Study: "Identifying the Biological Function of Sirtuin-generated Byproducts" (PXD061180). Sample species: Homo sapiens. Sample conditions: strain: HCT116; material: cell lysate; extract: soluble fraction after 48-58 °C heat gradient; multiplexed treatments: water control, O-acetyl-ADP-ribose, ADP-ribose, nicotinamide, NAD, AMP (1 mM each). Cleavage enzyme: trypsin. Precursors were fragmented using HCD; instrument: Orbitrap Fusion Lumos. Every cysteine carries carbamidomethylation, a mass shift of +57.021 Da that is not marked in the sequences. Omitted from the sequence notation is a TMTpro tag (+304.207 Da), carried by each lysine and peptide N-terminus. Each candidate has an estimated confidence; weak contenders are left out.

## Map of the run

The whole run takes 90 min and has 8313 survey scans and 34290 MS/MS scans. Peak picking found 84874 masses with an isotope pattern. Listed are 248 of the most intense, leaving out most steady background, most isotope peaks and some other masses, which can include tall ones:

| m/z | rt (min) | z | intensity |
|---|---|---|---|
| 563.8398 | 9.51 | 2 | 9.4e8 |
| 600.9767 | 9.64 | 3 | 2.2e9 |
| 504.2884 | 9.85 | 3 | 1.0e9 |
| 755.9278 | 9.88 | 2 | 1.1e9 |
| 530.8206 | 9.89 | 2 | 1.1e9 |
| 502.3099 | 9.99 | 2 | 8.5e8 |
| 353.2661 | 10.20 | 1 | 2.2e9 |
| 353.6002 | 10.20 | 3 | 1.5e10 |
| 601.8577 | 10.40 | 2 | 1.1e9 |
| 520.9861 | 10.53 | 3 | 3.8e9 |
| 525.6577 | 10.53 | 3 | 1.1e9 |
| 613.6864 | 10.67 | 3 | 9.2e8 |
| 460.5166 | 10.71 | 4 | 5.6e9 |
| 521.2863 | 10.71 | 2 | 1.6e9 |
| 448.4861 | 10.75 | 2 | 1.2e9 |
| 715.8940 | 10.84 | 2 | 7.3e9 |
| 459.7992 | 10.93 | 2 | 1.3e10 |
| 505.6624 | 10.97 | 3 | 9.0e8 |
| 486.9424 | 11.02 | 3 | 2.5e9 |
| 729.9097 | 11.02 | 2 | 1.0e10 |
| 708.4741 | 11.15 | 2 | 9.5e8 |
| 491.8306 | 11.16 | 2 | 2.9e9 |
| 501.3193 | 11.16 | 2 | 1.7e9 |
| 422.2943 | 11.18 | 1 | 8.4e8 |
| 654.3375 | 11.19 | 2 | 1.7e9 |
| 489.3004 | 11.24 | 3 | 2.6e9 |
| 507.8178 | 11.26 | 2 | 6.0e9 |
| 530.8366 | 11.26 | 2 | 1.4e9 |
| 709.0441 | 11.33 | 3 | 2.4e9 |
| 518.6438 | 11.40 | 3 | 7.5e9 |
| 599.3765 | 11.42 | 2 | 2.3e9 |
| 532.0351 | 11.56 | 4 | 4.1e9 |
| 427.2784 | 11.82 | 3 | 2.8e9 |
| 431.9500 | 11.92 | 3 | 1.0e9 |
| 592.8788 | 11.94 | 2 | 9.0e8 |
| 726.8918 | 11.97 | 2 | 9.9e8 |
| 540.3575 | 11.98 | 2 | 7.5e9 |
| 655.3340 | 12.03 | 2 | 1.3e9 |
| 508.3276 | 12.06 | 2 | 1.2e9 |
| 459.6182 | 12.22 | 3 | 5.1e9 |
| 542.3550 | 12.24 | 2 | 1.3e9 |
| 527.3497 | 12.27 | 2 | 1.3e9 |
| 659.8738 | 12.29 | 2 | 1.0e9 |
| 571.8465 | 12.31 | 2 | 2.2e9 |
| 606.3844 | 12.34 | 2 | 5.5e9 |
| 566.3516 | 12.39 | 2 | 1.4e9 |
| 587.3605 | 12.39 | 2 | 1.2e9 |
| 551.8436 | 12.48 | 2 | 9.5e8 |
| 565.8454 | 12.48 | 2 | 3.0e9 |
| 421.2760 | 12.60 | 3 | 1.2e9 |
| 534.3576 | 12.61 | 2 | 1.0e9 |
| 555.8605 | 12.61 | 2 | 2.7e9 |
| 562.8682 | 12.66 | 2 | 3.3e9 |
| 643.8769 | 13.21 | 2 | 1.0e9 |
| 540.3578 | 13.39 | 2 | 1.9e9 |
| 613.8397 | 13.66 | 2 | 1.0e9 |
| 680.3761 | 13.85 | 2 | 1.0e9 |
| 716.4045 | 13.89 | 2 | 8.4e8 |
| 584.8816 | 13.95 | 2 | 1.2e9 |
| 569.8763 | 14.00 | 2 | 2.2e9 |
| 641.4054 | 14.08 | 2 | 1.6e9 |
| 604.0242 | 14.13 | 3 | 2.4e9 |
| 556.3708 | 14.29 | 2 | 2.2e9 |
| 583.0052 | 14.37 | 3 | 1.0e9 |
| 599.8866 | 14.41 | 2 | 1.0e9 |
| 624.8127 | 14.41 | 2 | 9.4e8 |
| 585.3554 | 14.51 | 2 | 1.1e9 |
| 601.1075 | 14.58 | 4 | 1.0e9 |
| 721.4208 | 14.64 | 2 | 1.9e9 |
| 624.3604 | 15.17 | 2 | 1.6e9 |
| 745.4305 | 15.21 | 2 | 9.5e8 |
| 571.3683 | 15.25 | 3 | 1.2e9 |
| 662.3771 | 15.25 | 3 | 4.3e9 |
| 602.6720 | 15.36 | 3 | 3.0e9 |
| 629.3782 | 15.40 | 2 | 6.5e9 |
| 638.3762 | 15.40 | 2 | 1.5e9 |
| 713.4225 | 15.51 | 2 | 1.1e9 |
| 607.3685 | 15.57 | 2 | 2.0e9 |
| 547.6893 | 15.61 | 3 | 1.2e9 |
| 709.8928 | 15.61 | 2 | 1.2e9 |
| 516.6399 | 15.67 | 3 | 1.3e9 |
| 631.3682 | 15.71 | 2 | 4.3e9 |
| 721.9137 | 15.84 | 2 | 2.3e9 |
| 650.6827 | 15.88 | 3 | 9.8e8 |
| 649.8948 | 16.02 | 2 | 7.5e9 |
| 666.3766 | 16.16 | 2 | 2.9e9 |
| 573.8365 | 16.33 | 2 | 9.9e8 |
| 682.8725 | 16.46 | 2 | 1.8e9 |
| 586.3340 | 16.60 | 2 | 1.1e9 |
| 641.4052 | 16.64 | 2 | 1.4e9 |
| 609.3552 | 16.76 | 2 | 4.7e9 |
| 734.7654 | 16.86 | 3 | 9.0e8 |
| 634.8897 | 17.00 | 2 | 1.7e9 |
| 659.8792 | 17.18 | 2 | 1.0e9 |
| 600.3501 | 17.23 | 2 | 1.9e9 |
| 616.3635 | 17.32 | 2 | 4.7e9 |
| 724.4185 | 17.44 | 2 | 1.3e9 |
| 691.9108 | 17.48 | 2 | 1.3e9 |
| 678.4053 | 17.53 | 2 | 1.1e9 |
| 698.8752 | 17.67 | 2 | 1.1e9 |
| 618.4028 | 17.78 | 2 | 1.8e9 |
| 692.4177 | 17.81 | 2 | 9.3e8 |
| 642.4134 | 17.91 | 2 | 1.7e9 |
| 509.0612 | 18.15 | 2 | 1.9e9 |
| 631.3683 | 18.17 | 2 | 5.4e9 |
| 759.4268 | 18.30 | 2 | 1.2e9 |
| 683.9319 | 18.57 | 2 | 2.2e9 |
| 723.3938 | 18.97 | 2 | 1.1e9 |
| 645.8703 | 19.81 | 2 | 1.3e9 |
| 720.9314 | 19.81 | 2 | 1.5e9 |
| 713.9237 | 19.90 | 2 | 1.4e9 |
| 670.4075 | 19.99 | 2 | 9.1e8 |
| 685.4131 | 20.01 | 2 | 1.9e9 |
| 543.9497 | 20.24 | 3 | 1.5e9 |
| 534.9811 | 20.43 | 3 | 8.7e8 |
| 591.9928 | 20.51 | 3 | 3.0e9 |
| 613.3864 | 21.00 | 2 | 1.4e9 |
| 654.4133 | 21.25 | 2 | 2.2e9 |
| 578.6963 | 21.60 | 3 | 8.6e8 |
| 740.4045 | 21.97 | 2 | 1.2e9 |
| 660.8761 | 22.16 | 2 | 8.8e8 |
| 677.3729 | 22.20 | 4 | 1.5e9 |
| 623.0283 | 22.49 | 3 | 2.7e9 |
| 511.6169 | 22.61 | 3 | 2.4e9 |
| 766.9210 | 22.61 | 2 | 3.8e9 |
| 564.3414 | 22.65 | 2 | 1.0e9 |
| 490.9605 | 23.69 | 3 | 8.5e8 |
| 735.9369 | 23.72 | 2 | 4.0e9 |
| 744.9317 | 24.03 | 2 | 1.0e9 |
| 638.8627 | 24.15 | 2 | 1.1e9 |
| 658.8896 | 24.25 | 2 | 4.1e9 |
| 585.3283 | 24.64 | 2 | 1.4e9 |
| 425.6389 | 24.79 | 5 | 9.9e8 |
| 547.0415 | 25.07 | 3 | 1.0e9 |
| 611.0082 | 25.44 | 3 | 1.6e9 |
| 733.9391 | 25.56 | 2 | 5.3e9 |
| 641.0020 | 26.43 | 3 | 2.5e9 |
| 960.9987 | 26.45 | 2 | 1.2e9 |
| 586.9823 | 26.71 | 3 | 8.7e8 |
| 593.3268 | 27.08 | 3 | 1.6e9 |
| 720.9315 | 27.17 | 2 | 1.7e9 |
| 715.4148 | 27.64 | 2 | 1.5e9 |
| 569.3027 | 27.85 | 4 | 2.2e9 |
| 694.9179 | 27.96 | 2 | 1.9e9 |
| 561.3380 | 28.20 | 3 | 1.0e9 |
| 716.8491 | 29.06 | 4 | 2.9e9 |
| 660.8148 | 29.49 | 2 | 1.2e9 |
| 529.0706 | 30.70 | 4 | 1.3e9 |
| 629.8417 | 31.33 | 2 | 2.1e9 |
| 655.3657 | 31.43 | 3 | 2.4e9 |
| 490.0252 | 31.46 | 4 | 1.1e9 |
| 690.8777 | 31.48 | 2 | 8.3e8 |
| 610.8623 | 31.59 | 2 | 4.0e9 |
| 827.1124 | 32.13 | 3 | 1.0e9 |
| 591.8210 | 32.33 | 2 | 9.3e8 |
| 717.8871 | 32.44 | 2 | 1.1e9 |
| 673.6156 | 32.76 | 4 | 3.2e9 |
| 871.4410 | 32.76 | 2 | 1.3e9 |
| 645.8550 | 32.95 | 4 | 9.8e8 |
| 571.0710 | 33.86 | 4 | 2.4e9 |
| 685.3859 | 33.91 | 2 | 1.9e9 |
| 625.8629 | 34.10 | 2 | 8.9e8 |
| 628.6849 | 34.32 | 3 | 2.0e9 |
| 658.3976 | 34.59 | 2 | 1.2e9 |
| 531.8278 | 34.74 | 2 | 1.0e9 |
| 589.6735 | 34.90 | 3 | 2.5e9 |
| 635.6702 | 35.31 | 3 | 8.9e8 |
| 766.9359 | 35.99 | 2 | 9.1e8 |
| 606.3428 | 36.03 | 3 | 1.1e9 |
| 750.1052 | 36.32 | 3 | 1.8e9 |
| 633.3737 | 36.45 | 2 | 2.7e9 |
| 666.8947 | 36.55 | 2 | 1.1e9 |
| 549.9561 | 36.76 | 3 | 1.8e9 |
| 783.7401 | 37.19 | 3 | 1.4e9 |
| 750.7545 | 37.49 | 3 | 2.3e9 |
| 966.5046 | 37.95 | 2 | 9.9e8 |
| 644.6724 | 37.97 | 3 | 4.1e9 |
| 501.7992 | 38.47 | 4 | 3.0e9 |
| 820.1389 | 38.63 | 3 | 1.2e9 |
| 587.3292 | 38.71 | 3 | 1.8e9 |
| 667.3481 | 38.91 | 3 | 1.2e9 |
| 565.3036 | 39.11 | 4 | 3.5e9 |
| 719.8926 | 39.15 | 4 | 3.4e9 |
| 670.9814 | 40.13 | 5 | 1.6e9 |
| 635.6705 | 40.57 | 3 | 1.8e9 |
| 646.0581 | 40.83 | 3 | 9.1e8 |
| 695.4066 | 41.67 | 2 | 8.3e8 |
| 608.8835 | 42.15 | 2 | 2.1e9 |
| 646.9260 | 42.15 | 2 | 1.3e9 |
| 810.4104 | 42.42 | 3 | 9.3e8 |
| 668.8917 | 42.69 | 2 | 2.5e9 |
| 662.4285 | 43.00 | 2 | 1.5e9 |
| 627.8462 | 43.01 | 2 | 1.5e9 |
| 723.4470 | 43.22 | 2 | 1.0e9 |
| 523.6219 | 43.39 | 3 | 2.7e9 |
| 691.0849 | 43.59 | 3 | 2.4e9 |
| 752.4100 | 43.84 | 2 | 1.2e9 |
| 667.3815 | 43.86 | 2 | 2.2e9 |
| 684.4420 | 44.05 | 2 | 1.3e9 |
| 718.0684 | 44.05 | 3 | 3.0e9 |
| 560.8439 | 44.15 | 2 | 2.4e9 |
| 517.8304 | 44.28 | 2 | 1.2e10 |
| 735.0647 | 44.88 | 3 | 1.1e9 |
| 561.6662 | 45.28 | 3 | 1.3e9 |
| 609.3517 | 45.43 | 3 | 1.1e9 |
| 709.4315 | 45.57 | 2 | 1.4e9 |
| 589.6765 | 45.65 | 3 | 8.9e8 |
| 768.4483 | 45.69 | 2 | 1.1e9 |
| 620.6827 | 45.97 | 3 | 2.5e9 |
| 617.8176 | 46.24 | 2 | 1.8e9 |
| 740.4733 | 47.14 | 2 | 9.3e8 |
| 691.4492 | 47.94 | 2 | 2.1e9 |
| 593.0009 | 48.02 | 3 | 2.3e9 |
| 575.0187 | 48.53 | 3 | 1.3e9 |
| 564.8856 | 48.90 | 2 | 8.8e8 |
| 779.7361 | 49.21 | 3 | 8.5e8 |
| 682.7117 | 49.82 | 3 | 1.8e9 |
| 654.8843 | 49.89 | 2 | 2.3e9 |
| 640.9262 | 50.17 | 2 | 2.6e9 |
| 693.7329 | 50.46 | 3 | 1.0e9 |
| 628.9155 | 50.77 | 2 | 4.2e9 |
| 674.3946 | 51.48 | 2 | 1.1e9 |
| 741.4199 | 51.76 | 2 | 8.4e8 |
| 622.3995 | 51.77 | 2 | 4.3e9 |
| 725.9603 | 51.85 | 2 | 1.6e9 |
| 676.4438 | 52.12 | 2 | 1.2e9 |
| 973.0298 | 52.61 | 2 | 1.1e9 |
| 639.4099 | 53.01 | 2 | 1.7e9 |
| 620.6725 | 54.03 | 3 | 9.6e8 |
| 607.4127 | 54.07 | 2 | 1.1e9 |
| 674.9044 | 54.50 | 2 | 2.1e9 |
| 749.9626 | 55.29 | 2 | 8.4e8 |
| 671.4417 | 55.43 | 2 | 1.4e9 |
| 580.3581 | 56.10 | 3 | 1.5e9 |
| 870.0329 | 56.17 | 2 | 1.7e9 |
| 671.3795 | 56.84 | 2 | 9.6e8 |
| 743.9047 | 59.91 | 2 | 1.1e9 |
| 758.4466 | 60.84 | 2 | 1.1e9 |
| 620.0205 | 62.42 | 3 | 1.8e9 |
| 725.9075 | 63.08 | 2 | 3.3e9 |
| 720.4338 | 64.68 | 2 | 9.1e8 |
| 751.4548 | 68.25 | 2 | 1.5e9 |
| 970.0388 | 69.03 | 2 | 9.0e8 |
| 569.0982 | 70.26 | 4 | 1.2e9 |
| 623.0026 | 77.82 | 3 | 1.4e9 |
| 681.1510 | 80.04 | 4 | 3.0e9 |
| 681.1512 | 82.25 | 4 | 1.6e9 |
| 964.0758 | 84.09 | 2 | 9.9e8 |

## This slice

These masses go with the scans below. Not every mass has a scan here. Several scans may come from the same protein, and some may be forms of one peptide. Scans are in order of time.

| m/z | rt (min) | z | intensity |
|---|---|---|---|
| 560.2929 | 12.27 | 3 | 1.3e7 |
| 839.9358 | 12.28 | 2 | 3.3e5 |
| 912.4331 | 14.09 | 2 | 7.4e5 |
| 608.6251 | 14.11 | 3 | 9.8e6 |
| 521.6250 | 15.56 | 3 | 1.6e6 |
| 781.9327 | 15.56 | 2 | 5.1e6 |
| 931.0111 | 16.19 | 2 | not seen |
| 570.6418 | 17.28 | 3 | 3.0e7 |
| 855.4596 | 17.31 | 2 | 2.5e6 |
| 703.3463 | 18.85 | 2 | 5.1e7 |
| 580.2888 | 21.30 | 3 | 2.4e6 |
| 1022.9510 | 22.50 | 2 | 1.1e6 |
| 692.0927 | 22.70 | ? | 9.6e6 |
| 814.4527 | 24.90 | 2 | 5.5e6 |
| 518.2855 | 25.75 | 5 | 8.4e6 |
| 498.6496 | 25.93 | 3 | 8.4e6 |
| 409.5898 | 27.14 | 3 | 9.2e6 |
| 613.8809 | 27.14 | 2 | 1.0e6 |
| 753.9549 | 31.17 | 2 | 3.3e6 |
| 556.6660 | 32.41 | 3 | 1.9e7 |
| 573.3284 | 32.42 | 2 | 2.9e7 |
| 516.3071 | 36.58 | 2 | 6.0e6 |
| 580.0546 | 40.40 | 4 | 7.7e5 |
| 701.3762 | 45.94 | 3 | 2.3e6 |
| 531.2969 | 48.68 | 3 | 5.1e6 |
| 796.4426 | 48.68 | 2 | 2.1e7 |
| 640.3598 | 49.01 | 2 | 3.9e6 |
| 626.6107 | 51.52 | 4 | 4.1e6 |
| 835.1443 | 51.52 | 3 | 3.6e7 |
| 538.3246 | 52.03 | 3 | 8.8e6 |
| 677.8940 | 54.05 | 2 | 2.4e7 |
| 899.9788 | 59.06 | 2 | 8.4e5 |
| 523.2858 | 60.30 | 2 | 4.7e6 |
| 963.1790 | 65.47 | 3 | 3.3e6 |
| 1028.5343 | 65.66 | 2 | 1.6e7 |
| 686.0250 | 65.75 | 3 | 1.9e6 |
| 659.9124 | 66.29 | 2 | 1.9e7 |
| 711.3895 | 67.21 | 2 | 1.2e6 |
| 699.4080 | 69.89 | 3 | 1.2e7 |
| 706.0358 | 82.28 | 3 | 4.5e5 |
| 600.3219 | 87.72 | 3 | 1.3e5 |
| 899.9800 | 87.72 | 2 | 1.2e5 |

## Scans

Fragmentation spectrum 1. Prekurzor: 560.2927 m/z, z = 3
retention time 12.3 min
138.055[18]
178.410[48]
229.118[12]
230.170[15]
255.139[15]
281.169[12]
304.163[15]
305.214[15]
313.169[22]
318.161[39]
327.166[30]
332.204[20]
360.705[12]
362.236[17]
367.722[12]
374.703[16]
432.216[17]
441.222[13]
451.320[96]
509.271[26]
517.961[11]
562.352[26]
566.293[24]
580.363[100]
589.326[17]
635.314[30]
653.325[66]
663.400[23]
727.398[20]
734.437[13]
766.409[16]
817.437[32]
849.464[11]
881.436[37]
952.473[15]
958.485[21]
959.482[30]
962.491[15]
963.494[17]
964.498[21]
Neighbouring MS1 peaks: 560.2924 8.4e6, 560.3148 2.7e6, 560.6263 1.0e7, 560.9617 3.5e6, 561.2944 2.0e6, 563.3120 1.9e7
Candidate sequences:
#1 GM(ox)GSLDAM(ox)EK (high)
Peak assignments:
mz,ion
451.32,y1
580.36,y2
727.40,y3
362.24,b1
509.27,b2
566.29,b3
653.33,b4
766.41,b5
881.44,b6
952.47,b7
562.35,y2-H2O
663.40,y3-CH4SO
734.44,y4-CH4SO
849.46,y5-CH4SO
589.33,b4-CH4SO
635.31,b4-H2O
817.44,b6-CH4SO
229.12,internal-LD
305.21,cleaved tag

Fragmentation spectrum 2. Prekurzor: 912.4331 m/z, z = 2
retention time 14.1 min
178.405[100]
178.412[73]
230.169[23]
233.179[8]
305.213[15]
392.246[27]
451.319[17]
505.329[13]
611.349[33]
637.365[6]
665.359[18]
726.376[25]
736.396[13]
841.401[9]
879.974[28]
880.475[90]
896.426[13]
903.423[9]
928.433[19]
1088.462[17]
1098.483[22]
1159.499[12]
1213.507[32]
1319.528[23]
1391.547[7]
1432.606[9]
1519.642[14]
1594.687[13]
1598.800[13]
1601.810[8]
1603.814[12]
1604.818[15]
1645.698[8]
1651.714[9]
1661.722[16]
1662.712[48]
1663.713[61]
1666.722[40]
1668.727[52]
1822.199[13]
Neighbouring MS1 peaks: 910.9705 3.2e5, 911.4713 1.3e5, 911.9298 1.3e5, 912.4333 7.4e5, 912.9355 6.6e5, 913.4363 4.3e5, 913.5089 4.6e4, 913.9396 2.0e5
Candidate sequences:
#1 SLCACSDDCK (high)
Peak assignments:
mz,ion
451.32,y1
611.35,y2
726.38,y3
841.40,y4
928.43,y5
1088.46,y6
1159.50,y7
1319.53,y8
1432.61,y9
392.25,b1
505.33,b2
665.36,b3
736.40,b4
896.43,b5
1098.48,b7
1213.51,b8
637.37,a3
903.42,precursor-H2O²⁺
305.21,cleaved tag

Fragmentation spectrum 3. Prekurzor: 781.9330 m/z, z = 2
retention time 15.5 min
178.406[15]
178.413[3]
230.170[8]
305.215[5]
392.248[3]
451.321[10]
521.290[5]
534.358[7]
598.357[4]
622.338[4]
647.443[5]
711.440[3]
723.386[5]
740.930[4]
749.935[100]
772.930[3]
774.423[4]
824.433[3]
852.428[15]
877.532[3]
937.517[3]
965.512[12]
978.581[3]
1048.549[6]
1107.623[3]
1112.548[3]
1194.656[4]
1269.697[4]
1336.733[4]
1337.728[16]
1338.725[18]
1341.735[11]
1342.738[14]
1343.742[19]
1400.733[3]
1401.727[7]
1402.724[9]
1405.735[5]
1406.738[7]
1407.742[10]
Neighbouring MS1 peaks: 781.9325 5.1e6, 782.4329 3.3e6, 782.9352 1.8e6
Candidate sequences:
#1 SETTELM(ox)K (high)
Peak assignments:
mz,ion
451.32,y1
598.36,y2
711.44,y3
392.25,b1
521.29,b2
622.34,b3
723.39,b4
852.43,b5
965.51,b6
1112.55,b7
534.36,y2-CH4SO
647.44,y3-CH4SO
877.53,y5-CH4SO
978.58,y6-CH4SO
1107.62,y7-CH4SO
1048.55,b7-CH4SO
824.43,a5
937.52,a6
749.94,precursor-CH4SO²⁺
772.93,precursor-H2O²⁺
305.22,cleaved tag

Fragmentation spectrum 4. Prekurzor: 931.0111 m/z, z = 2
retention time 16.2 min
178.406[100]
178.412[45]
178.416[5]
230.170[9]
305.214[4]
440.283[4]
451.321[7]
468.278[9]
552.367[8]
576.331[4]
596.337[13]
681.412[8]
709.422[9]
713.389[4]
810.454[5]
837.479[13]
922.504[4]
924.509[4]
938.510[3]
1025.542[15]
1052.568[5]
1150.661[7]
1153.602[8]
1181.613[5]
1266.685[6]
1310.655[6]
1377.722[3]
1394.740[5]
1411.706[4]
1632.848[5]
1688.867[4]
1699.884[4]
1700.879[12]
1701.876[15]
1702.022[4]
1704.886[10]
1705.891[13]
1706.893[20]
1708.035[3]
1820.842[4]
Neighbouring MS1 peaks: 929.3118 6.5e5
Candidate sequences: no confident match

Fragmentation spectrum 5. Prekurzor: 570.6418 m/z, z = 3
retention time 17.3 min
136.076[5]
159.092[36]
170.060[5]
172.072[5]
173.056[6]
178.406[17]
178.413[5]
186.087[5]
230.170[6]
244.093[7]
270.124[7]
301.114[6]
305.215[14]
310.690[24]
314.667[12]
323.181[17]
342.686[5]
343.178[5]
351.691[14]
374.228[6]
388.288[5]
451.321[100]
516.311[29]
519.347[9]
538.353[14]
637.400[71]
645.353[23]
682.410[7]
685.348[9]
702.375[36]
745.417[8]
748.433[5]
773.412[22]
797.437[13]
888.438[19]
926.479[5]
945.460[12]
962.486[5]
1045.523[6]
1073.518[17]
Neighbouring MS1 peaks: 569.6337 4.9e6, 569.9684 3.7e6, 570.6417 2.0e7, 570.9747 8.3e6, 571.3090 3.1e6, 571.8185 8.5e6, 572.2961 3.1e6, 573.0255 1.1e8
Candidate sequences:
#1 PNEGADGQWK (high)
Peak assignments:
mz,ion
451.32,y1
637.40,y2
516.31,b2
645.35,b3
702.38,b4
773.41,b5
888.44,b6
945.46,b7
1073.52,b8
310.69,y2-NH3²⁺
748.43,y3-NH3
685.35,b4-NH3
745.42,a5
1045.52,a8
173.06,internal-DG
186.09,internal-GQ
244.09,internal-NE
301.11,internal-NEG
159.09,immonium W
305.22,cleaved tag

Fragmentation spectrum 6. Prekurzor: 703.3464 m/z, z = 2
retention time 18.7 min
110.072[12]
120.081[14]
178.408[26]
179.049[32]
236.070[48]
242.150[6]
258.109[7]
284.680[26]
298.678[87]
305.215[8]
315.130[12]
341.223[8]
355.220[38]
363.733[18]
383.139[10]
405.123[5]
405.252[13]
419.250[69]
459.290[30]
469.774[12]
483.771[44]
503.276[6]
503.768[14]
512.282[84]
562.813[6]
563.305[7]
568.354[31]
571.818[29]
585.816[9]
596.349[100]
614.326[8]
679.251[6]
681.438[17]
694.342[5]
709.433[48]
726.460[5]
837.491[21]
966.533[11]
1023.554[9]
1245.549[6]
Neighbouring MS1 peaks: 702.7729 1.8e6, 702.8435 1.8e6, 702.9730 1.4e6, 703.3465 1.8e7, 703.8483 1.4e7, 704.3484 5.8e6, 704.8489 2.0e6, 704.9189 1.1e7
Candidate sequences:
#1 PGHLQEGFGC (high)
Peak assignments:
mz,ion
179.05,y1
236.07,y2
383.14,y3
459.29,b2
596.35,b3
709.43,b4
837.49,b5
419.25,b5²⁺
966.53,b6
483.77,b6²⁺
1023.55,b7
512.28,b7²⁺
585.82,b8²⁺
614.33,b9²⁺
679.25,y6-H2O
503.28,b7-H2O²⁺
503.77,b7-NH3²⁺
568.35,a3
681.44,a4
694.34,precursor-H2O²⁺
242.15,internal-LQ
258.11,internal-QE
315.13,internal-QEG
110.07,immonium H
120.08,immonium F
305.22,cleaved tag

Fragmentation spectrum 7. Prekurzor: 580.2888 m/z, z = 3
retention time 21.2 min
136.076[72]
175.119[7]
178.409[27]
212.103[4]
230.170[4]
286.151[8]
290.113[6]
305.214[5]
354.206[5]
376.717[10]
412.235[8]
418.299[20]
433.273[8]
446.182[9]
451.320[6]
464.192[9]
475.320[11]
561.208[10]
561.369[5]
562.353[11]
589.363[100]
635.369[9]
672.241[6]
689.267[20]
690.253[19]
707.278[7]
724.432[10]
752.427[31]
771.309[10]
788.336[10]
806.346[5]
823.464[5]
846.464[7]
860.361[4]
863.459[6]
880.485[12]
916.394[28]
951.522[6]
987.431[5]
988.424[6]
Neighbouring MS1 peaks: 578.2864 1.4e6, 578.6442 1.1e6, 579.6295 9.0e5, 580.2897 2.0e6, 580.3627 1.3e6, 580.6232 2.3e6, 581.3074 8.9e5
Candidate sequences: unidentified

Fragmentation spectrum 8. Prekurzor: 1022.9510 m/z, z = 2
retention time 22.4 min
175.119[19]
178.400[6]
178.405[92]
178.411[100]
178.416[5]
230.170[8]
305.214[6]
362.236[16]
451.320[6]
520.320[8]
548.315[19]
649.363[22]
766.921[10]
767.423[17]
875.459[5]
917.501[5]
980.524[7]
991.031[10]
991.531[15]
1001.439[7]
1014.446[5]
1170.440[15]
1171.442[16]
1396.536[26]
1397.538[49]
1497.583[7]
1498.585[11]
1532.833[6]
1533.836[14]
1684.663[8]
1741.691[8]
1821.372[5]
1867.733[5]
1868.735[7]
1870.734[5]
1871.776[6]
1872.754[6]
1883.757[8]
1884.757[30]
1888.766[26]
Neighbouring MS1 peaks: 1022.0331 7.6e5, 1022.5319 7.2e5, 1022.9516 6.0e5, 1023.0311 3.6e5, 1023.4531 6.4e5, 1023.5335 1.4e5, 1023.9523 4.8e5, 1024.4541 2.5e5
Candidate sequences:
#1 GWTPEGGCGFCNQDR (fairly high)
Peak assignments:
mz,ion
175.12,y1
1170.44,y10
1396.54,y12
1497.58,y13
362.24,b1
548.32,b2
649.36,b3
875.46,b5
520.32,a2
1014.45,precursor-NH3²⁺
305.21,cleaved tag
1171.44,y10 isotope
1498.59,y13 isotope

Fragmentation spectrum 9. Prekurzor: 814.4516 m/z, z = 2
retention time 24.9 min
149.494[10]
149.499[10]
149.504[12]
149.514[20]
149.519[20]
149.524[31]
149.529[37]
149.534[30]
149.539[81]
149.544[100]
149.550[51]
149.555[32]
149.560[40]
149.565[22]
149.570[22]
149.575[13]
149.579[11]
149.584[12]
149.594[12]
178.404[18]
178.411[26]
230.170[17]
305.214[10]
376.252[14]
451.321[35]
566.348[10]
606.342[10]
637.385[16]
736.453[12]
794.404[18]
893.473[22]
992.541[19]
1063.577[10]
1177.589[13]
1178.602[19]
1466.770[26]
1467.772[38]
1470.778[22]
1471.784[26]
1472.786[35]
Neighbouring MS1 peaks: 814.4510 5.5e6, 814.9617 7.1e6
Candidate sequences:
#1 ENLCNLEK (low)
Peak assignments:
mz,ion
451.32,y1
1177.59,b7
1063.58,y6-NH3
305.21,cleaved tag

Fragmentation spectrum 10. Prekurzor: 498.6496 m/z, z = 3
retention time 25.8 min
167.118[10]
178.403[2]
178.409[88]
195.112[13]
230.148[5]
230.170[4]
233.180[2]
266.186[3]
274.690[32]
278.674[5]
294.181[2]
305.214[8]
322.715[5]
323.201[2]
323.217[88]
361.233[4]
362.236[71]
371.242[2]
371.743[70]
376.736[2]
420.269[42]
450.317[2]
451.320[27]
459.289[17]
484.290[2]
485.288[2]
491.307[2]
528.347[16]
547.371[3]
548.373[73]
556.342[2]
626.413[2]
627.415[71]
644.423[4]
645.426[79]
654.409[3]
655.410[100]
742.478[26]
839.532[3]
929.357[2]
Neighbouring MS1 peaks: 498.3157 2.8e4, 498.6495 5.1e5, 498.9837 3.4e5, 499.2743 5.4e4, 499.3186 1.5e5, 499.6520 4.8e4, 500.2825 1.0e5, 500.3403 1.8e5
Candidate sequences:
#1 GPPVPPPPK (high)
Peak assignments:
mz,ion
451.32,y1
548.37,y2
274.69,y2²⁺
645.43,y3
323.22,y3²⁺
742.48,y4
371.74,y4²⁺
839.53,y5
420.27,y5²⁺
362.24,b1
459.29,b2
556.34,b3
655.41,b4
627.42,y3-H2O
528.35,a3
167.12,internal-PP-CO
195.11,internal-PP
294.18,internal-PPV
305.21,cleaved tag

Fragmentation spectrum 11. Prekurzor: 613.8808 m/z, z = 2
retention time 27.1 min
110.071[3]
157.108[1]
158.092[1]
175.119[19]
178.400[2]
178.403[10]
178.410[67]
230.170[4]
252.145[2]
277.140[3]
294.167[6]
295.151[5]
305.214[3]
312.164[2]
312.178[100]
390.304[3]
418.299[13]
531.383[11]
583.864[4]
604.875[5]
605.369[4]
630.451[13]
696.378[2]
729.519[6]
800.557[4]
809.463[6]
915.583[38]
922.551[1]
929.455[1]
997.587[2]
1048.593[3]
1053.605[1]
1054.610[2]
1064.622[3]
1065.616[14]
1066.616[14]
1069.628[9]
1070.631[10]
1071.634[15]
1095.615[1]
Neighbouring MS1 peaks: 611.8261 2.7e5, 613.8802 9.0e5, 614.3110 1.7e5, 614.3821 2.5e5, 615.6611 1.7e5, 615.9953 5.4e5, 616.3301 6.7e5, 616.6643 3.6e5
Candidate sequences:
#1 LLVVADHR (high)
Peak assignments:
mz,ion
175.12,y1
312.18,y2
696.38,y6
809.46,y7
418.30,b1
531.38,b2
630.45,b3
729.52,b4
800.56,b5
915.58,b6
157.11,y1-H2O
158.09,y1-NH3
294.17,y2-H2O
295.15,y2-NH3
390.30,a1
604.88,precursor-H2O²⁺
605.37,precursor-NH3²⁺
110.07,immonium H
305.21,cleaved tag

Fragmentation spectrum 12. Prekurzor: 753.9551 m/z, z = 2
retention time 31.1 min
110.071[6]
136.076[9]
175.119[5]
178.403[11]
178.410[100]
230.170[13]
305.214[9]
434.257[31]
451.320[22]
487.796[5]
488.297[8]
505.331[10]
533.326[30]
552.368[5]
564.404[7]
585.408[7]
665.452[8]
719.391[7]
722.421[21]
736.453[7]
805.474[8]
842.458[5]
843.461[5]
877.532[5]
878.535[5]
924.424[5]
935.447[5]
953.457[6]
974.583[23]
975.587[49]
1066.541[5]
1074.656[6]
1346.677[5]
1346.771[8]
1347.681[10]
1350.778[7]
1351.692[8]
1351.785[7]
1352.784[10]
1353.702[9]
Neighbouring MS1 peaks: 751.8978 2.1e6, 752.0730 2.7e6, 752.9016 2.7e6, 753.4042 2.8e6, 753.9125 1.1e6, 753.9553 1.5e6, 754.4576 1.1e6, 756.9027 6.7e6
Candidate sequences:
#1 EVPPDLTK (high)
Peak assignments:
mz,ion
451.32,y1
552.37,y2
665.45,y3
877.53,y5
974.58,y6
487.80,y6²⁺
434.26,b1
533.33,b2
842.46,b5
505.33,a2
305.21,cleaved tag
878.54,y5 isotope

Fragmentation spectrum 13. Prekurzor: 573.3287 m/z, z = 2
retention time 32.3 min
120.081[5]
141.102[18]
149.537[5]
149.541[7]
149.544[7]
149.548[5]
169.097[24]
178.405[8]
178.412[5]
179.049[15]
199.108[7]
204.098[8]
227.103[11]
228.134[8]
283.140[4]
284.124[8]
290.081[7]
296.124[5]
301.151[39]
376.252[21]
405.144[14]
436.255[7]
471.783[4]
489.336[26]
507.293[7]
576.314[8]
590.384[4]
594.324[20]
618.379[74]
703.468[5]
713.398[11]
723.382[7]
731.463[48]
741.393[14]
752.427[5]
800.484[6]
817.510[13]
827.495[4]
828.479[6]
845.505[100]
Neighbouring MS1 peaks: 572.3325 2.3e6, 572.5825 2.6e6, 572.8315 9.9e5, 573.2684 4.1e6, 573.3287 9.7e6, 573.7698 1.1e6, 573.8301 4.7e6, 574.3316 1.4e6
Candidate sequences:
#1 AIELNPAN (high)
Peak assignments:
mz,ion
204.10,y2
301.15,y3
376.25,b1
489.34,b2
618.38,b3
731.46,b4
845.51,b5
283.14,y3-H2O
284.12,y3-NH3
827.50,b5-H2O
828.48,b5-NH3
590.38,a3
703.47,a4
817.51,a5
141.10,internal-PA-CO
169.10,internal-PA
228.13,internal-LN

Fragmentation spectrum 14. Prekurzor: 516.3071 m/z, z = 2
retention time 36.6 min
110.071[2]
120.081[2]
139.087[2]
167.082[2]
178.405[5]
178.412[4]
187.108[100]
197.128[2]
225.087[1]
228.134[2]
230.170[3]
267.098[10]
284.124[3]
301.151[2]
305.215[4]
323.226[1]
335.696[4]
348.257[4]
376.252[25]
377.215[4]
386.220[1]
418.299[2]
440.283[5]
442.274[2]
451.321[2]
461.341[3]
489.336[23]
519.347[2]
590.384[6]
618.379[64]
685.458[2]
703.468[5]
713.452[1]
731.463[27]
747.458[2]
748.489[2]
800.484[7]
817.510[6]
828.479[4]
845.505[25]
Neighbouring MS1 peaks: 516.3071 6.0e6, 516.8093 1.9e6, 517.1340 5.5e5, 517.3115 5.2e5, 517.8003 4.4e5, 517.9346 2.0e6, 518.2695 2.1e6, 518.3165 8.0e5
Against scan 13, this peptide measures about 114.04 Da lighter. The peaks in common include that scan's b1, b2, b3, b4 and b5. Moved by the same mass: that scan's y3 to 187.11 (y2 here).
Candidate sequences:
#1 AIELNPA (fairly high)
Peak assignments:
mz,ion
187.11,y2
301.15,y3
376.25,b1
489.34,b2
618.38,b3
731.46,b4
845.51,b5
284.12,y3-NH3
713.45,b4-H2O
828.48,b5-NH3
348.26,a1
461.34,a2
590.38,a3
703.47,a4
817.51,a5
228.13,internal-LN
305.22,cleaved tag

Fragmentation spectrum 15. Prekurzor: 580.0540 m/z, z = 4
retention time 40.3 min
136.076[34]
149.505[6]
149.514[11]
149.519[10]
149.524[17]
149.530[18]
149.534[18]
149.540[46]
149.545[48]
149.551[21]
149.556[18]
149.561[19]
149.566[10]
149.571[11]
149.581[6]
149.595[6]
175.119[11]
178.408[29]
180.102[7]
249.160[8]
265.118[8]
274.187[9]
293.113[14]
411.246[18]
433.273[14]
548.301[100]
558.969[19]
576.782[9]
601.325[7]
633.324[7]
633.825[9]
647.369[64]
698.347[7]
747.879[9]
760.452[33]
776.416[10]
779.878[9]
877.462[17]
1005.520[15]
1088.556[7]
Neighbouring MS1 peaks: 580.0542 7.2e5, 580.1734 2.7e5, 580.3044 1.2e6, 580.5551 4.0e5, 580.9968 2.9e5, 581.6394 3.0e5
Candidate sequences:
#1 QDVLYELM(ox)QTEVHHVR (high)
Peak assignments:
mz,ion
175.12,y1
274.19,y2
411.25,y3
776.42,y6
877.46,y7
1005.52,y8
576.78,y9²⁺
633.32,y10²⁺
433.27,b1
548.30,b2
647.37,b3
760.45,b4
1088.56,y9-CH4SO
601.33,y10-CH4SO²⁺
265.12,internal-YE-CO
293.11,internal-YE
136.08,immonium Y
633.83,y10²⁺ isotope

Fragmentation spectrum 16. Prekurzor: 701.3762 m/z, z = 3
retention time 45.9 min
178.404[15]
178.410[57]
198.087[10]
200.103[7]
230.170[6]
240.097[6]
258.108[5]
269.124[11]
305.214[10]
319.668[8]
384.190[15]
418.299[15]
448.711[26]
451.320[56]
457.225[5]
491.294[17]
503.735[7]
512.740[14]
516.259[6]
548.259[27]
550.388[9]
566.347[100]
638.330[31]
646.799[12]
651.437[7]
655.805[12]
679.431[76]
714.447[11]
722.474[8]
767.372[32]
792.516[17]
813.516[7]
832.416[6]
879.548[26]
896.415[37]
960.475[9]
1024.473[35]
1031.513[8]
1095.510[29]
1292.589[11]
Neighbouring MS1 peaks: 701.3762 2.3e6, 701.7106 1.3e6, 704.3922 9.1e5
Candidate sequences:
#1 WM(ox)EEQAQSLIDK (high)
Peak assignments:
mz,ion
451.32,y1
566.35,y2
679.43,y3
792.52,y4
879.55,y5
491.29,b1
638.33,b2
767.37,b3
896.42,b4
1024.47,b5
1095.51,b6
832.42,b4-CH4SO
960.48,b5-CH4SO
1031.51,b6-CH4SO
1292.59,b8-H2O
200.10,internal-QA
240.10,internal-EQ-H2O
258.11,internal-EQ
305.21,cleaved tag

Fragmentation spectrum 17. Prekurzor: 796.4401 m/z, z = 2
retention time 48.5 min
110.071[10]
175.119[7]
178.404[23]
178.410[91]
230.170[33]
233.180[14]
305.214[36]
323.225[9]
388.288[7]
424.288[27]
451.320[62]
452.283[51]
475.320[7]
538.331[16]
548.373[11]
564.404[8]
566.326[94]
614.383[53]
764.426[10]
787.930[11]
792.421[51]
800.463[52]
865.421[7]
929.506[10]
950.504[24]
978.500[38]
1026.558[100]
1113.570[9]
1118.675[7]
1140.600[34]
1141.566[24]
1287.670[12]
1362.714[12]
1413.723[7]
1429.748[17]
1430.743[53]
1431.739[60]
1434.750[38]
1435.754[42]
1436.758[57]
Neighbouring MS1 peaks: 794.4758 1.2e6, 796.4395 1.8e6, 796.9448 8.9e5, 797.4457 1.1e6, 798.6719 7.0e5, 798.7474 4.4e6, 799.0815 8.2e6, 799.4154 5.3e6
Candidate sequences:
#1 FNPEWYK (high)
Peak assignments:
mz,ion
451.32,y1
614.38,y2
800.46,y3
929.51,y4
1026.56,y5
1140.60,y6
452.28,b1
566.33,b2
792.42,b4
978.50,b5
1141.57,b6
424.29,a1
538.33,a2
764.43,a4
950.50,a5
1113.57,a6
787.93,precursor-NH3²⁺
305.21,cleaved tag

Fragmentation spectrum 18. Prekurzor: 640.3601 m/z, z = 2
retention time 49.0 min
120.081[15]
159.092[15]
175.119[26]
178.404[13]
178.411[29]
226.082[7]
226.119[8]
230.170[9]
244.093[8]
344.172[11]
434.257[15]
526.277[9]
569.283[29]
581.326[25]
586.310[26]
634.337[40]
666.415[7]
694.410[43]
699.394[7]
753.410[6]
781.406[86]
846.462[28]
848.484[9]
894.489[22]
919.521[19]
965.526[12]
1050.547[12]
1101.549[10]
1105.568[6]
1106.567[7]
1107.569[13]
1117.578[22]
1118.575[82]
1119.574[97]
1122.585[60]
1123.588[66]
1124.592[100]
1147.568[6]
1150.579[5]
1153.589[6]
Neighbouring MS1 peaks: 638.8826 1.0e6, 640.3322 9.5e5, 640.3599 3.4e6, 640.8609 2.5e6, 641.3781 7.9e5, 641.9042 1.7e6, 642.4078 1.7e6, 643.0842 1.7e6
Candidate sequences:
#1 EFLPGAWR (high)
Peak assignments:
mz,ion
175.12,y1
586.31,y5
699.39,y6
846.46,y7
434.26,b1
581.33,b2
694.41,b3
848.48,b5
919.52,b6
344.17,y2-NH3
569.28,y5-NH3
666.42,a3
226.12,internal-PGA
120.08,immonium F
159.09,immonium W

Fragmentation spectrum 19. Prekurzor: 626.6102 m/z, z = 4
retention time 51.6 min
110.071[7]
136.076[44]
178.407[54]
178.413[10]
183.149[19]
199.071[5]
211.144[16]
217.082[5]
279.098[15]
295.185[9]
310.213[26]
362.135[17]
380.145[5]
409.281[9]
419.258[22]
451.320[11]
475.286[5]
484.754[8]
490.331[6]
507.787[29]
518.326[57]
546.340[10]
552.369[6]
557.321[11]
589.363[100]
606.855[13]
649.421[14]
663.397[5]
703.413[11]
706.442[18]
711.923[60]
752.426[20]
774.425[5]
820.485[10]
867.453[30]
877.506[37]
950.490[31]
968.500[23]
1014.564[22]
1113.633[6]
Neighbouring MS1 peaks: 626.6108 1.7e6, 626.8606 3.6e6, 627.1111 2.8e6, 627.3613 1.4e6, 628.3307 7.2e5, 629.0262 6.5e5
Candidate sequences:
#1 NVAYDTLPIVVHGNGPTK (high)
Peak assignments:
mz,ion
451.32,y1
552.37,y2
649.42,y3
706.44,y4
820.49,y5
877.51,y6
1014.56,y7
507.79,y7²⁺
1113.63,y8
557.32,y8²⁺
606.86,y9²⁺
663.40,y10²⁺
711.92,y11²⁺
419.26,b1
518.33,b2
589.36,b3
752.43,b4
867.45,b5
968.50,b6
703.41,y11-NH3²⁺
950.49,b6-H2O
490.33,a2
183.15,internal-LP-CO
199.07,internal-DT-H2O
211.14,internal-LP
217.08,internal-DT
279.10,internal-YD
310.21,internal-PIV
362.14,internal-YDT-H2O
380.15,internal-YDT
409.28,internal-PIVV
546.34,internal-PIVVH
110.07,immonium H
136.08,immonium Y

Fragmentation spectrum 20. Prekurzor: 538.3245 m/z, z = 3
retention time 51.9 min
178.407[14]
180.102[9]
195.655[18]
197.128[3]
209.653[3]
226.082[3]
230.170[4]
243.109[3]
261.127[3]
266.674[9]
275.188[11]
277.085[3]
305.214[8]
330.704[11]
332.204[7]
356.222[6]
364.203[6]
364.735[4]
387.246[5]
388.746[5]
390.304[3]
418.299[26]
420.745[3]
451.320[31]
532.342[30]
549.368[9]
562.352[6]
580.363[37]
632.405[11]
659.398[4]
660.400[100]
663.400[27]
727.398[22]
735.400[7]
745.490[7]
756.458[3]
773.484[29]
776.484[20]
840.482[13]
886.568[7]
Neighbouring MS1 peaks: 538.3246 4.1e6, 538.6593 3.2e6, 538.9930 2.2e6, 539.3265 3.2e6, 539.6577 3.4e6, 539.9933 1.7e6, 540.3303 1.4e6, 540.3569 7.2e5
Candidate sequences:
#1 INQILM(ox)EK (high)
Peak assignments:
mz,ion
451.32,y1
580.36,y2
727.40,y3
364.20,y3²⁺
840.48,y4
420.75,y4²⁺
418.30,b1
532.34,b2
660.40,b3
773.48,b4
886.57,b5
562.35,y2-H2O
663.40,y3-CH4SO
332.20,y3-CH4SO²⁺
776.48,y4-CH4SO
388.75,y4-CH4SO²⁺
756.46,b4-NH3
390.30,a1
632.41,a3
745.49,a4
243.11,internal-NQ
261.13,internal-LM(ox)
277.09,internal-M(ox)E
305.21,cleaved tag

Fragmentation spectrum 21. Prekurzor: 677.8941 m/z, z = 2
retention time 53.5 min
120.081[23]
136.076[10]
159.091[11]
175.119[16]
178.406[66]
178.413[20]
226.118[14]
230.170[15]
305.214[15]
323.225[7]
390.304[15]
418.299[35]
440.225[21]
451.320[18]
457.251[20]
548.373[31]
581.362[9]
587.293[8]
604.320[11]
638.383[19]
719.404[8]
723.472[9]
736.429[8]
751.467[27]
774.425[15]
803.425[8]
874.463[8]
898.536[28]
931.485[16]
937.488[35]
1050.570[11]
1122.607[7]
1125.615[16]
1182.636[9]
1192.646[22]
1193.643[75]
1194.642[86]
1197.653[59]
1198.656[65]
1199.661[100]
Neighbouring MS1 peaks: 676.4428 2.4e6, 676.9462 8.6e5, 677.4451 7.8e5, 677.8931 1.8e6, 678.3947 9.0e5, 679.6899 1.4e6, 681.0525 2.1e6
Candidate sequences:
#1 LYGIFPQGR (high)
Peak assignments:
mz,ion
175.12,y1
457.25,y4
604.32,y5
774.43,y7
937.49,y8
418.30,b1
581.36,b2
638.38,b3
751.47,b4
898.54,b5
440.23,y4-NH3
587.29,y5-NH3
390.30,a1
723.47,a4
120.08,immonium F
136.08,immonium Y
305.21,cleaved tag

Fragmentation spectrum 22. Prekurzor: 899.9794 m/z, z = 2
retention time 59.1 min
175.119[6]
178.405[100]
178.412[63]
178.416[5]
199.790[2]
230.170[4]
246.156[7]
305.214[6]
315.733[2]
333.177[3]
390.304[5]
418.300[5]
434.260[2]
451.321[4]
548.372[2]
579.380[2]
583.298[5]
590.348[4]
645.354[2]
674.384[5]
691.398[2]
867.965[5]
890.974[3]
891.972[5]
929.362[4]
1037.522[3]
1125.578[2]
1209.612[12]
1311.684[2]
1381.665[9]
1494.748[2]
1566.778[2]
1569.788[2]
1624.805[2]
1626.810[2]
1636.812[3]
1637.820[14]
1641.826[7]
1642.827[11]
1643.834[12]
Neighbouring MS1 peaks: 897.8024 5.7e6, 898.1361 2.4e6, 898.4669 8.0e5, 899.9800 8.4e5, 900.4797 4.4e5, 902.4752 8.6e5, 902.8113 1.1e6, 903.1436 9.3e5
Candidate sequences:
#1 IGDTASFEVSLEAR (high)
Peak assignments:
mz,ion
175.12,y1
246.16,y2
674.38,y6
1037.52,y9
1209.61,y11
1381.67,y13
418.30,b1
590.35,b3
691.40,b4
1125.58,b8
1311.68,b10
390.30,a1
890.97,precursor-H2O²⁺
305.21,cleaved tag

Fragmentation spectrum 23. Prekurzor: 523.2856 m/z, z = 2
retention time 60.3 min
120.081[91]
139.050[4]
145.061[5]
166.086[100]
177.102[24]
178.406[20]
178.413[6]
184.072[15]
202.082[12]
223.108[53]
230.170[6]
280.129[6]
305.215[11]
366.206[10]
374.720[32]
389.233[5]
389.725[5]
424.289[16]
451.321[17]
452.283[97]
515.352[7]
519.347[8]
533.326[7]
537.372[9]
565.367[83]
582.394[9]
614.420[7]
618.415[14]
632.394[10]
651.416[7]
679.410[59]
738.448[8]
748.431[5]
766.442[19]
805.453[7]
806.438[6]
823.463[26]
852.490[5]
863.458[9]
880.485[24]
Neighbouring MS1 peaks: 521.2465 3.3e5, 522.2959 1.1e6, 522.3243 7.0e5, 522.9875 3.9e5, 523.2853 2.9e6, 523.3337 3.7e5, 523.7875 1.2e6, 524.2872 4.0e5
Candidate sequences:
#1 FLNSGGF (high)
Peak assignments:
mz,ion
166.09,y1
223.11,y2
280.13,y3
452.28,b1
565.37,b2
679.41,b3
766.44,b4
823.46,b5
880.49,b6
748.43,b4-H2O
805.45,b5-H2O
806.44,b5-NH3
863.46,b6-NH3
424.29,a1
537.37,a2
651.42,a3
738.45,a4
852.49,a6
145.06,internal-SG
184.07,internal-NS-H2O
202.08,internal-NS
120.08,immonium F
305.22,cleaved tag

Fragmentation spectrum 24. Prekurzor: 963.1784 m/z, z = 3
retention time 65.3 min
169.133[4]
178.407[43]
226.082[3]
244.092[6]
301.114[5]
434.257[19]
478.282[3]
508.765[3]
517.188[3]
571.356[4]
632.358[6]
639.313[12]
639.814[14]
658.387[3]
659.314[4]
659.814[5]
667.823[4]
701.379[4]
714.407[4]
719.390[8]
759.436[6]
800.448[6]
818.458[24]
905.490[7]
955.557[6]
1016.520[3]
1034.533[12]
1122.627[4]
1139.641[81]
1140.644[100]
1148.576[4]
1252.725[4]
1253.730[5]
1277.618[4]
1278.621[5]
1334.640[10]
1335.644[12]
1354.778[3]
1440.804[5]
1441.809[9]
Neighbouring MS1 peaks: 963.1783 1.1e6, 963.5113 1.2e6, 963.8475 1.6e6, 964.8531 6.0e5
Candidate sequences:
#1 EPTSVSENEGISTIPSPVTSPVLSR (high)
Peak assignments:
mz,ion
571.36,y5
658.39,y6
759.44,y7
955.56,y9
478.28,y9²⁺
1139.64,y11
1252.73,y12
1440.80,y14
434.26,b1
632.36,b3
719.39,b4
818.46,b5
905.49,b6
1034.53,b7
1148.58,b8
1277.62,b9
1334.64,b10
701.38,b4-H2O
800.45,b5-H2O
1016.52,b7-H2O
226.08,internal-EN-H2O
244.09,internal-EN
301.11,internal-NEG
1140.64,y11 isotope
1253.73,y12 isotope
1278.62,b9 isotope
1335.64,b10 isotope

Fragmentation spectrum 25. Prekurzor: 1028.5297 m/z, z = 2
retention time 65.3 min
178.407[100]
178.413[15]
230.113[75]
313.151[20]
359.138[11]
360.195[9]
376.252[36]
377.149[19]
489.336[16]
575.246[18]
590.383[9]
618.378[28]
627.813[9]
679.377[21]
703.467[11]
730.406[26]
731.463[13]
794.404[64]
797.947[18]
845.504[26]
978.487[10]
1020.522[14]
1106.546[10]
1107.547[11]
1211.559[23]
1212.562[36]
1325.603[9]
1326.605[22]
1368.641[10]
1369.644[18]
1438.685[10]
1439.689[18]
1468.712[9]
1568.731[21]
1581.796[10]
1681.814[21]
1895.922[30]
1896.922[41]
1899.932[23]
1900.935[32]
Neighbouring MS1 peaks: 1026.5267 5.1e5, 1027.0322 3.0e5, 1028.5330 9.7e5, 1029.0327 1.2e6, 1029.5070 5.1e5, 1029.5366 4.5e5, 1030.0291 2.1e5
Against scan 13, the neutral mass is about 910.40 Da heavier. Recurring here: scan 13's b1, b2, b3, b4 and b5. Shifted by that mass: that scan's y3 to 1211.56 (y10 here).
Candidate sequences:
#1 AIELNPANAVYFCNR (fairly high)
Peak assignments:
mz,ion
1211.56,y10
1325.60,y11
1438.69,y12
376.25,b1
489.34,b2
618.38,b3
731.46,b4
845.50,b5
590.38,a3
703.47,a4

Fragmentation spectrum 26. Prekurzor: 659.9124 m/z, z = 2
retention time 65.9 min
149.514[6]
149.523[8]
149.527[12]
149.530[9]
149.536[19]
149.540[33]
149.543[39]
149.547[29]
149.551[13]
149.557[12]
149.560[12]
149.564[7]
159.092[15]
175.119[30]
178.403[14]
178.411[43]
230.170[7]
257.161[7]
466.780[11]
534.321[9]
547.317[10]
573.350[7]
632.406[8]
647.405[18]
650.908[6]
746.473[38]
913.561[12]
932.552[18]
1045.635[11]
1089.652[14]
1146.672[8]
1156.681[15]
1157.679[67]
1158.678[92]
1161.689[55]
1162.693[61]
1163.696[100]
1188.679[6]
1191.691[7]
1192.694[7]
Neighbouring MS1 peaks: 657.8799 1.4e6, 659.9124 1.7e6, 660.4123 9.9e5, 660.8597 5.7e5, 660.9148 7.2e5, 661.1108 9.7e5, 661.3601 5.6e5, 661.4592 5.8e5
Candidate sequences:
#1 TQLVWLVR (high)
Peak assignments:
mz,ion
175.12,y1
573.35,y4
913.56,y7
534.32,b2
647.41,b3
746.47,b4
932.55,b5
1045.64,b6
257.16,y2-NH3
650.91,precursor-H2O²⁺
159.09,immonium W

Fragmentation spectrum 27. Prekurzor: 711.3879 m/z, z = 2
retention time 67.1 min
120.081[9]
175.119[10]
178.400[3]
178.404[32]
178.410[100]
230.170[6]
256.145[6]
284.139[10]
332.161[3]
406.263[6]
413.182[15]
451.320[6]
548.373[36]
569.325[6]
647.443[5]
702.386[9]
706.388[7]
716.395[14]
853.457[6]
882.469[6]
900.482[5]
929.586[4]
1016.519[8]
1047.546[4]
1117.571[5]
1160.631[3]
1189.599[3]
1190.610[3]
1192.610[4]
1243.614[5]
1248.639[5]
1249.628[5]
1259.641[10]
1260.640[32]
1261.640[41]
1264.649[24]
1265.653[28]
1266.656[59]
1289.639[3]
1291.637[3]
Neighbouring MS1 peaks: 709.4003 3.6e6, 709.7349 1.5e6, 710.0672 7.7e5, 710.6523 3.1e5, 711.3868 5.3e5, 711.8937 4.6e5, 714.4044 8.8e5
Candidate sequences:
#1 TYFPSFLSR (high)
Peak assignments:
mz,ion
175.12,y1
706.39,y6
853.46,y7
1016.52,y8
406.26,b1
569.33,b2
716.40,b3
900.48,b5
1047.55,b6
1160.63,b7
882.47,b5-H2O
702.39,precursor-H2O²⁺
120.08,immonium F

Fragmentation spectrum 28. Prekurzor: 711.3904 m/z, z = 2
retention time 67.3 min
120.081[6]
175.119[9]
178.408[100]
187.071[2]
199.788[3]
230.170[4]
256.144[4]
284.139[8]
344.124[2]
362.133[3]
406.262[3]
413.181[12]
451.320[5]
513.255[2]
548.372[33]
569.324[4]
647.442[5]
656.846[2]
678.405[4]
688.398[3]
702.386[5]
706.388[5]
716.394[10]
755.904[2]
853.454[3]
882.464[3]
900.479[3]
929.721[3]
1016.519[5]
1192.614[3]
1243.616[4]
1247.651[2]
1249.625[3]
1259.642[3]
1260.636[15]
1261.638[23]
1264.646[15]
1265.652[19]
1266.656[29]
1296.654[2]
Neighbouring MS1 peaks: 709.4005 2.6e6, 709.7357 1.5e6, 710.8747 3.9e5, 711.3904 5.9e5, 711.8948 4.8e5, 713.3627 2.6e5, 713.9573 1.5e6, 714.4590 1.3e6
The same precursor as scan 27 and at about the same time. Recurring here: scan 27's b1, b2, b3, b5, y1, y6, y7 and y8.
Candidate sequences:
#1 TYFPSFLSR (high)
Peak assignments:
mz,ion
175.12,y1
706.39,y6
853.45,y7
1016.52,y8
406.26,b1
569.32,b2
716.39,b3
900.48,b5
1247.65,b8
882.46,b5-H2O
688.40,a3
702.39,precursor-H2O²⁺
120.08,immonium F

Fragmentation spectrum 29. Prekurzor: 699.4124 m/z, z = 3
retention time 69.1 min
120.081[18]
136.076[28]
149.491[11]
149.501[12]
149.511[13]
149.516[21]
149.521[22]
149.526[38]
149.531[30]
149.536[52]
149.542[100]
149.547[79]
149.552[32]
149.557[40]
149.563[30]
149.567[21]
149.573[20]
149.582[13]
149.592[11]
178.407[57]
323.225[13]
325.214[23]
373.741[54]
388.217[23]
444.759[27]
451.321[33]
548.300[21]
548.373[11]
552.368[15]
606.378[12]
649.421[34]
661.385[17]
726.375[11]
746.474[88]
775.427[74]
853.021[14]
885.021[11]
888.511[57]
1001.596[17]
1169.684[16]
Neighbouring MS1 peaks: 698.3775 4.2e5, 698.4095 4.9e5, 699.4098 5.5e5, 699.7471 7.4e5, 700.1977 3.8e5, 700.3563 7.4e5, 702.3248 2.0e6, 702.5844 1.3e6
Candidate sequences:
#1 DQLNIIVSYPPTK (high)
Peak assignments:
mz,ion
451.32,y1
552.37,y2
649.42,y3
325.21,y3²⁺
746.47,y4
373.74,y4²⁺
548.30,b2
661.39,b3
775.43,b4
888.51,b5
1001.60,b6
1169.68,b8-H2O
136.08,immonium Y

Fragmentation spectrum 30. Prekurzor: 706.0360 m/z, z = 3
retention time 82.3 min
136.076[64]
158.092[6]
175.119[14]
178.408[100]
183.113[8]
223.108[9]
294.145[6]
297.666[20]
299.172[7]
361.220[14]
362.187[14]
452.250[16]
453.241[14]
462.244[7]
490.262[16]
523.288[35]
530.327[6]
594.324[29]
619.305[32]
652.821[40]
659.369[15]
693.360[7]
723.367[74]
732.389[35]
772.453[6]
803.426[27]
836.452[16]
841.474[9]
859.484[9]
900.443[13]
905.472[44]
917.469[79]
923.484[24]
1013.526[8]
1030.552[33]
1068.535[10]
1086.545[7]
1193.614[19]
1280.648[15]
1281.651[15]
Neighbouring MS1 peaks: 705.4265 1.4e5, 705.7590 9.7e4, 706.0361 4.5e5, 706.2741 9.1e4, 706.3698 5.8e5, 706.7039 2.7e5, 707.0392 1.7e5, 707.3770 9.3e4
Candidate sequences:
#1 M(ox)AAELSYLNAIEESVR (high)
Peak assignments:
mz,ion
175.12,y1
361.22,y3
490.26,y4
619.31,y5
732.39,y6
803.43,y7
917.47,y8
1030.55,y9
1193.61,y10
1280.65,y11
452.25,b1
523.29,b2
594.32,b3
723.37,b4
836.45,b5
923.48,b6
1086.55,b7
158.09,y1-NH3
900.44,y8-NH3
1013.53,y9-NH3
530.33,b3-CH4SO
659.37,b4-CH4SO
772.45,b5-CH4SO
859.48,b6-CH4SO
905.47,b6-H2O
1068.54,b7-H2O
299.17,internal-LNA
136.08,immonium Y
1281.65,y11 isotope

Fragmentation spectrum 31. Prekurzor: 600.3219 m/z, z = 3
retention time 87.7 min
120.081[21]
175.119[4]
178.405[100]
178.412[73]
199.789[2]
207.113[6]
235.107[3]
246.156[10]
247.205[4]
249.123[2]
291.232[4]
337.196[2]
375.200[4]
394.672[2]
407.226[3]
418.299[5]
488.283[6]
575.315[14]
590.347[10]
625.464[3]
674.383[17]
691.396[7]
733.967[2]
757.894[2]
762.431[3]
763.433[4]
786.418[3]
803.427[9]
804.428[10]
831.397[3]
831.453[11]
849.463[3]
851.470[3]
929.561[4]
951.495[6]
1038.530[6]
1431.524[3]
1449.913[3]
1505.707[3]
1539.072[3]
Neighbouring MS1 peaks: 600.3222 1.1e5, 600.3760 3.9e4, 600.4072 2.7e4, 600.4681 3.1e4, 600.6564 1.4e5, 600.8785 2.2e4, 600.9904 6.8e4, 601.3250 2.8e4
The same neutral mass as scan 22, at another charge, but 29 min later. Recurring here: scan 22's b1, b3, b4, y1, y2 and y6.
Candidate sequences:
#1 IGDTASFEVSLEAR (high)
Peak assignments:
mz,ion
175.12,y1
246.16,y2
375.20,y3
488.28,y4
575.32,y5
674.38,y6
803.43,y7
418.30,b1
590.35,b3
691.40,b4
762.43,b5
849.46,b6
831.45,b6-H2O
120.08,immonium F

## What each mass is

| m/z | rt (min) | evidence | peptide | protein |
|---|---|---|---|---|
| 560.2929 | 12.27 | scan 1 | GM(ox)GSLDAM(ox)EK | IMPDH1 |
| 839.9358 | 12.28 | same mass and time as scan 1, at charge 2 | GM(ox)GSLDAM(ox)EK | IMPDH1 |
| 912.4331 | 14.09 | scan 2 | SLCACSDDCK | ENPP1 |
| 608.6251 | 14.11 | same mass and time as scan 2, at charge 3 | SLCACSDDCK | ENPP1 |
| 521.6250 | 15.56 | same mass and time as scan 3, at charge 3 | SETTELM(ox)K | PHLDB2 |
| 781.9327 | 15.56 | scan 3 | SETTELM(ox)K | PHLDB2 |
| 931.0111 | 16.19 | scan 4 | unassigned | - |
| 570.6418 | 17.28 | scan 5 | PNEGADGQWK | SERBP1 |
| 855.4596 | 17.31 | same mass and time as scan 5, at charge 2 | PNEGADGQWK | SERBP1 |
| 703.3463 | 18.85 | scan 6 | PGHLQEGFGC | SERBP1 |
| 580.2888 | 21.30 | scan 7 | unassigned | - |
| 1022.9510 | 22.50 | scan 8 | GWTPEGGCGFCNQDR | PLOD3 |
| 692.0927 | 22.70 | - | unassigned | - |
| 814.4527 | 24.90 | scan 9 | ENLCNLEK (uncertain) | PHLDB2, if the peptide is right |
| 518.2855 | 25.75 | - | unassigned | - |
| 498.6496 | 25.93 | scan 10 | GPPVPPPPK | BIN1 |
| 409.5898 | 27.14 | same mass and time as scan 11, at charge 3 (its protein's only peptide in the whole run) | LLVVADHR | ADAM17 (rests on one peptide) |
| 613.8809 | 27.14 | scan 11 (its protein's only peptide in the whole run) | LLVVADHR | ADAM17 (rests on one peptide) |
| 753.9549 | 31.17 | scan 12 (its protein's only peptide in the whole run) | EVPPDLTK | THOC2 (rests on one peptide) |
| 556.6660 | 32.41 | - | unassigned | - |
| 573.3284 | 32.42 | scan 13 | AIELNPAN | SGTA |
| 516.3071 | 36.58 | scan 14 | AIELNPA | SGTA |
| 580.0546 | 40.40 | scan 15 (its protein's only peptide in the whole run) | QDVLYELM(ox)QTEVHHVR | ARHGEF18 (rests on one peptide) |
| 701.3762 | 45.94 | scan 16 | WM(ox)EEQAQSLIDK | SNRPC |
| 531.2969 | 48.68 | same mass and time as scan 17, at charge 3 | FNPEWYK | ENPP1 |
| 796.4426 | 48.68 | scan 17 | FNPEWYK | ENPP1 |
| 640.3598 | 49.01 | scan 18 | EFLPGAWR | CHKA |
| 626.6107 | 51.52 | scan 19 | NVAYDTLPIVVHGNGPTK | PLOD3 |
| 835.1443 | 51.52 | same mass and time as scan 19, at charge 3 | NVAYDTLPIVVHGNGPTK | PLOD3 |
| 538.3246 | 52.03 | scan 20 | INQILM(ox)EK | INTS3 |
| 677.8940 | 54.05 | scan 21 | LYGIFPQGR | CHKA |
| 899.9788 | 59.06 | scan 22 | IGDTASFEVSLEAR | ITGB5 |
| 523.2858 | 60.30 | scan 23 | FLNSGGF | PLOD3 |
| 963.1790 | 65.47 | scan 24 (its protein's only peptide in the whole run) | EPTSVSENEGISTIPSPVTSPVLSR | DDHD1 (rests on one peptide) |
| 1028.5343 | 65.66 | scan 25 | AIELNPANAVYFCNR | SGTA |
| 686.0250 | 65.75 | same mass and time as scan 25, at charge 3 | AIELNPANAVYFCNR | SGTA |
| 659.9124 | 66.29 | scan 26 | TQLVWLVR | INTS3 |
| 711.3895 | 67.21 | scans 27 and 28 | TYFPSFLSR | TMEM214 |
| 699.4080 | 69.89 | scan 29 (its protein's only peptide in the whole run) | DQLNIIVSYPPTK | PIK3C3 (rests on one peptide) |
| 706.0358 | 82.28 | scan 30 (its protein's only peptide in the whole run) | M(ox)AAELSYLNAIEESVR | CEP350 (rests on one peptide) |
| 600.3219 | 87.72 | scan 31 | IGDTASFEVSLEAR | ITGB5 |
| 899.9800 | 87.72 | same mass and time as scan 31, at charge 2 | IGDTASFEVSLEAR | ITGB5 |

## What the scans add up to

- Scans 2 and 17: 2 peptides of Ectonucleotide pyrophosphatase/phosphodiesterase family member 1 (ENPP1, P22413). These scans cover residues 162-171 and 296-302 of its 925 residues.
- Scans 5 and 6: 2 peptides of SERPINE1 mRNA-binding protein 1 (SERBP1, Q8NC51). These scans cover residues 2-11 and 311-320 of its 408 residues.
- Scans 8, 19 and 23: 3 peptides of Multifunctional procollagen lysine hydroxylase and glycosyltransferase LH3 (PLOD3, O60568). These scans cover residues 163-169, 242-259 and 272-286 of its 738 residues.
- Scans 13, 14 and 25: 3 peptides of Small glutamine-rich tetratricopeptide repeat-containing protein alpha (SGTA, O43765). These scans cover residues 117-131 of its 313 residues.
- Scans 18 and 21: 2 peptides of Choline kinase alpha (CHKA, P35790). These scans cover residues 97-104 and 196-204 of its 457 residues.
- Scans 20 and 26: 2 peptides of Integrator complex subunit 3 (INTS3, Q68E01). These scans cover residues 126-133 and 143-150 of its 1043 residues.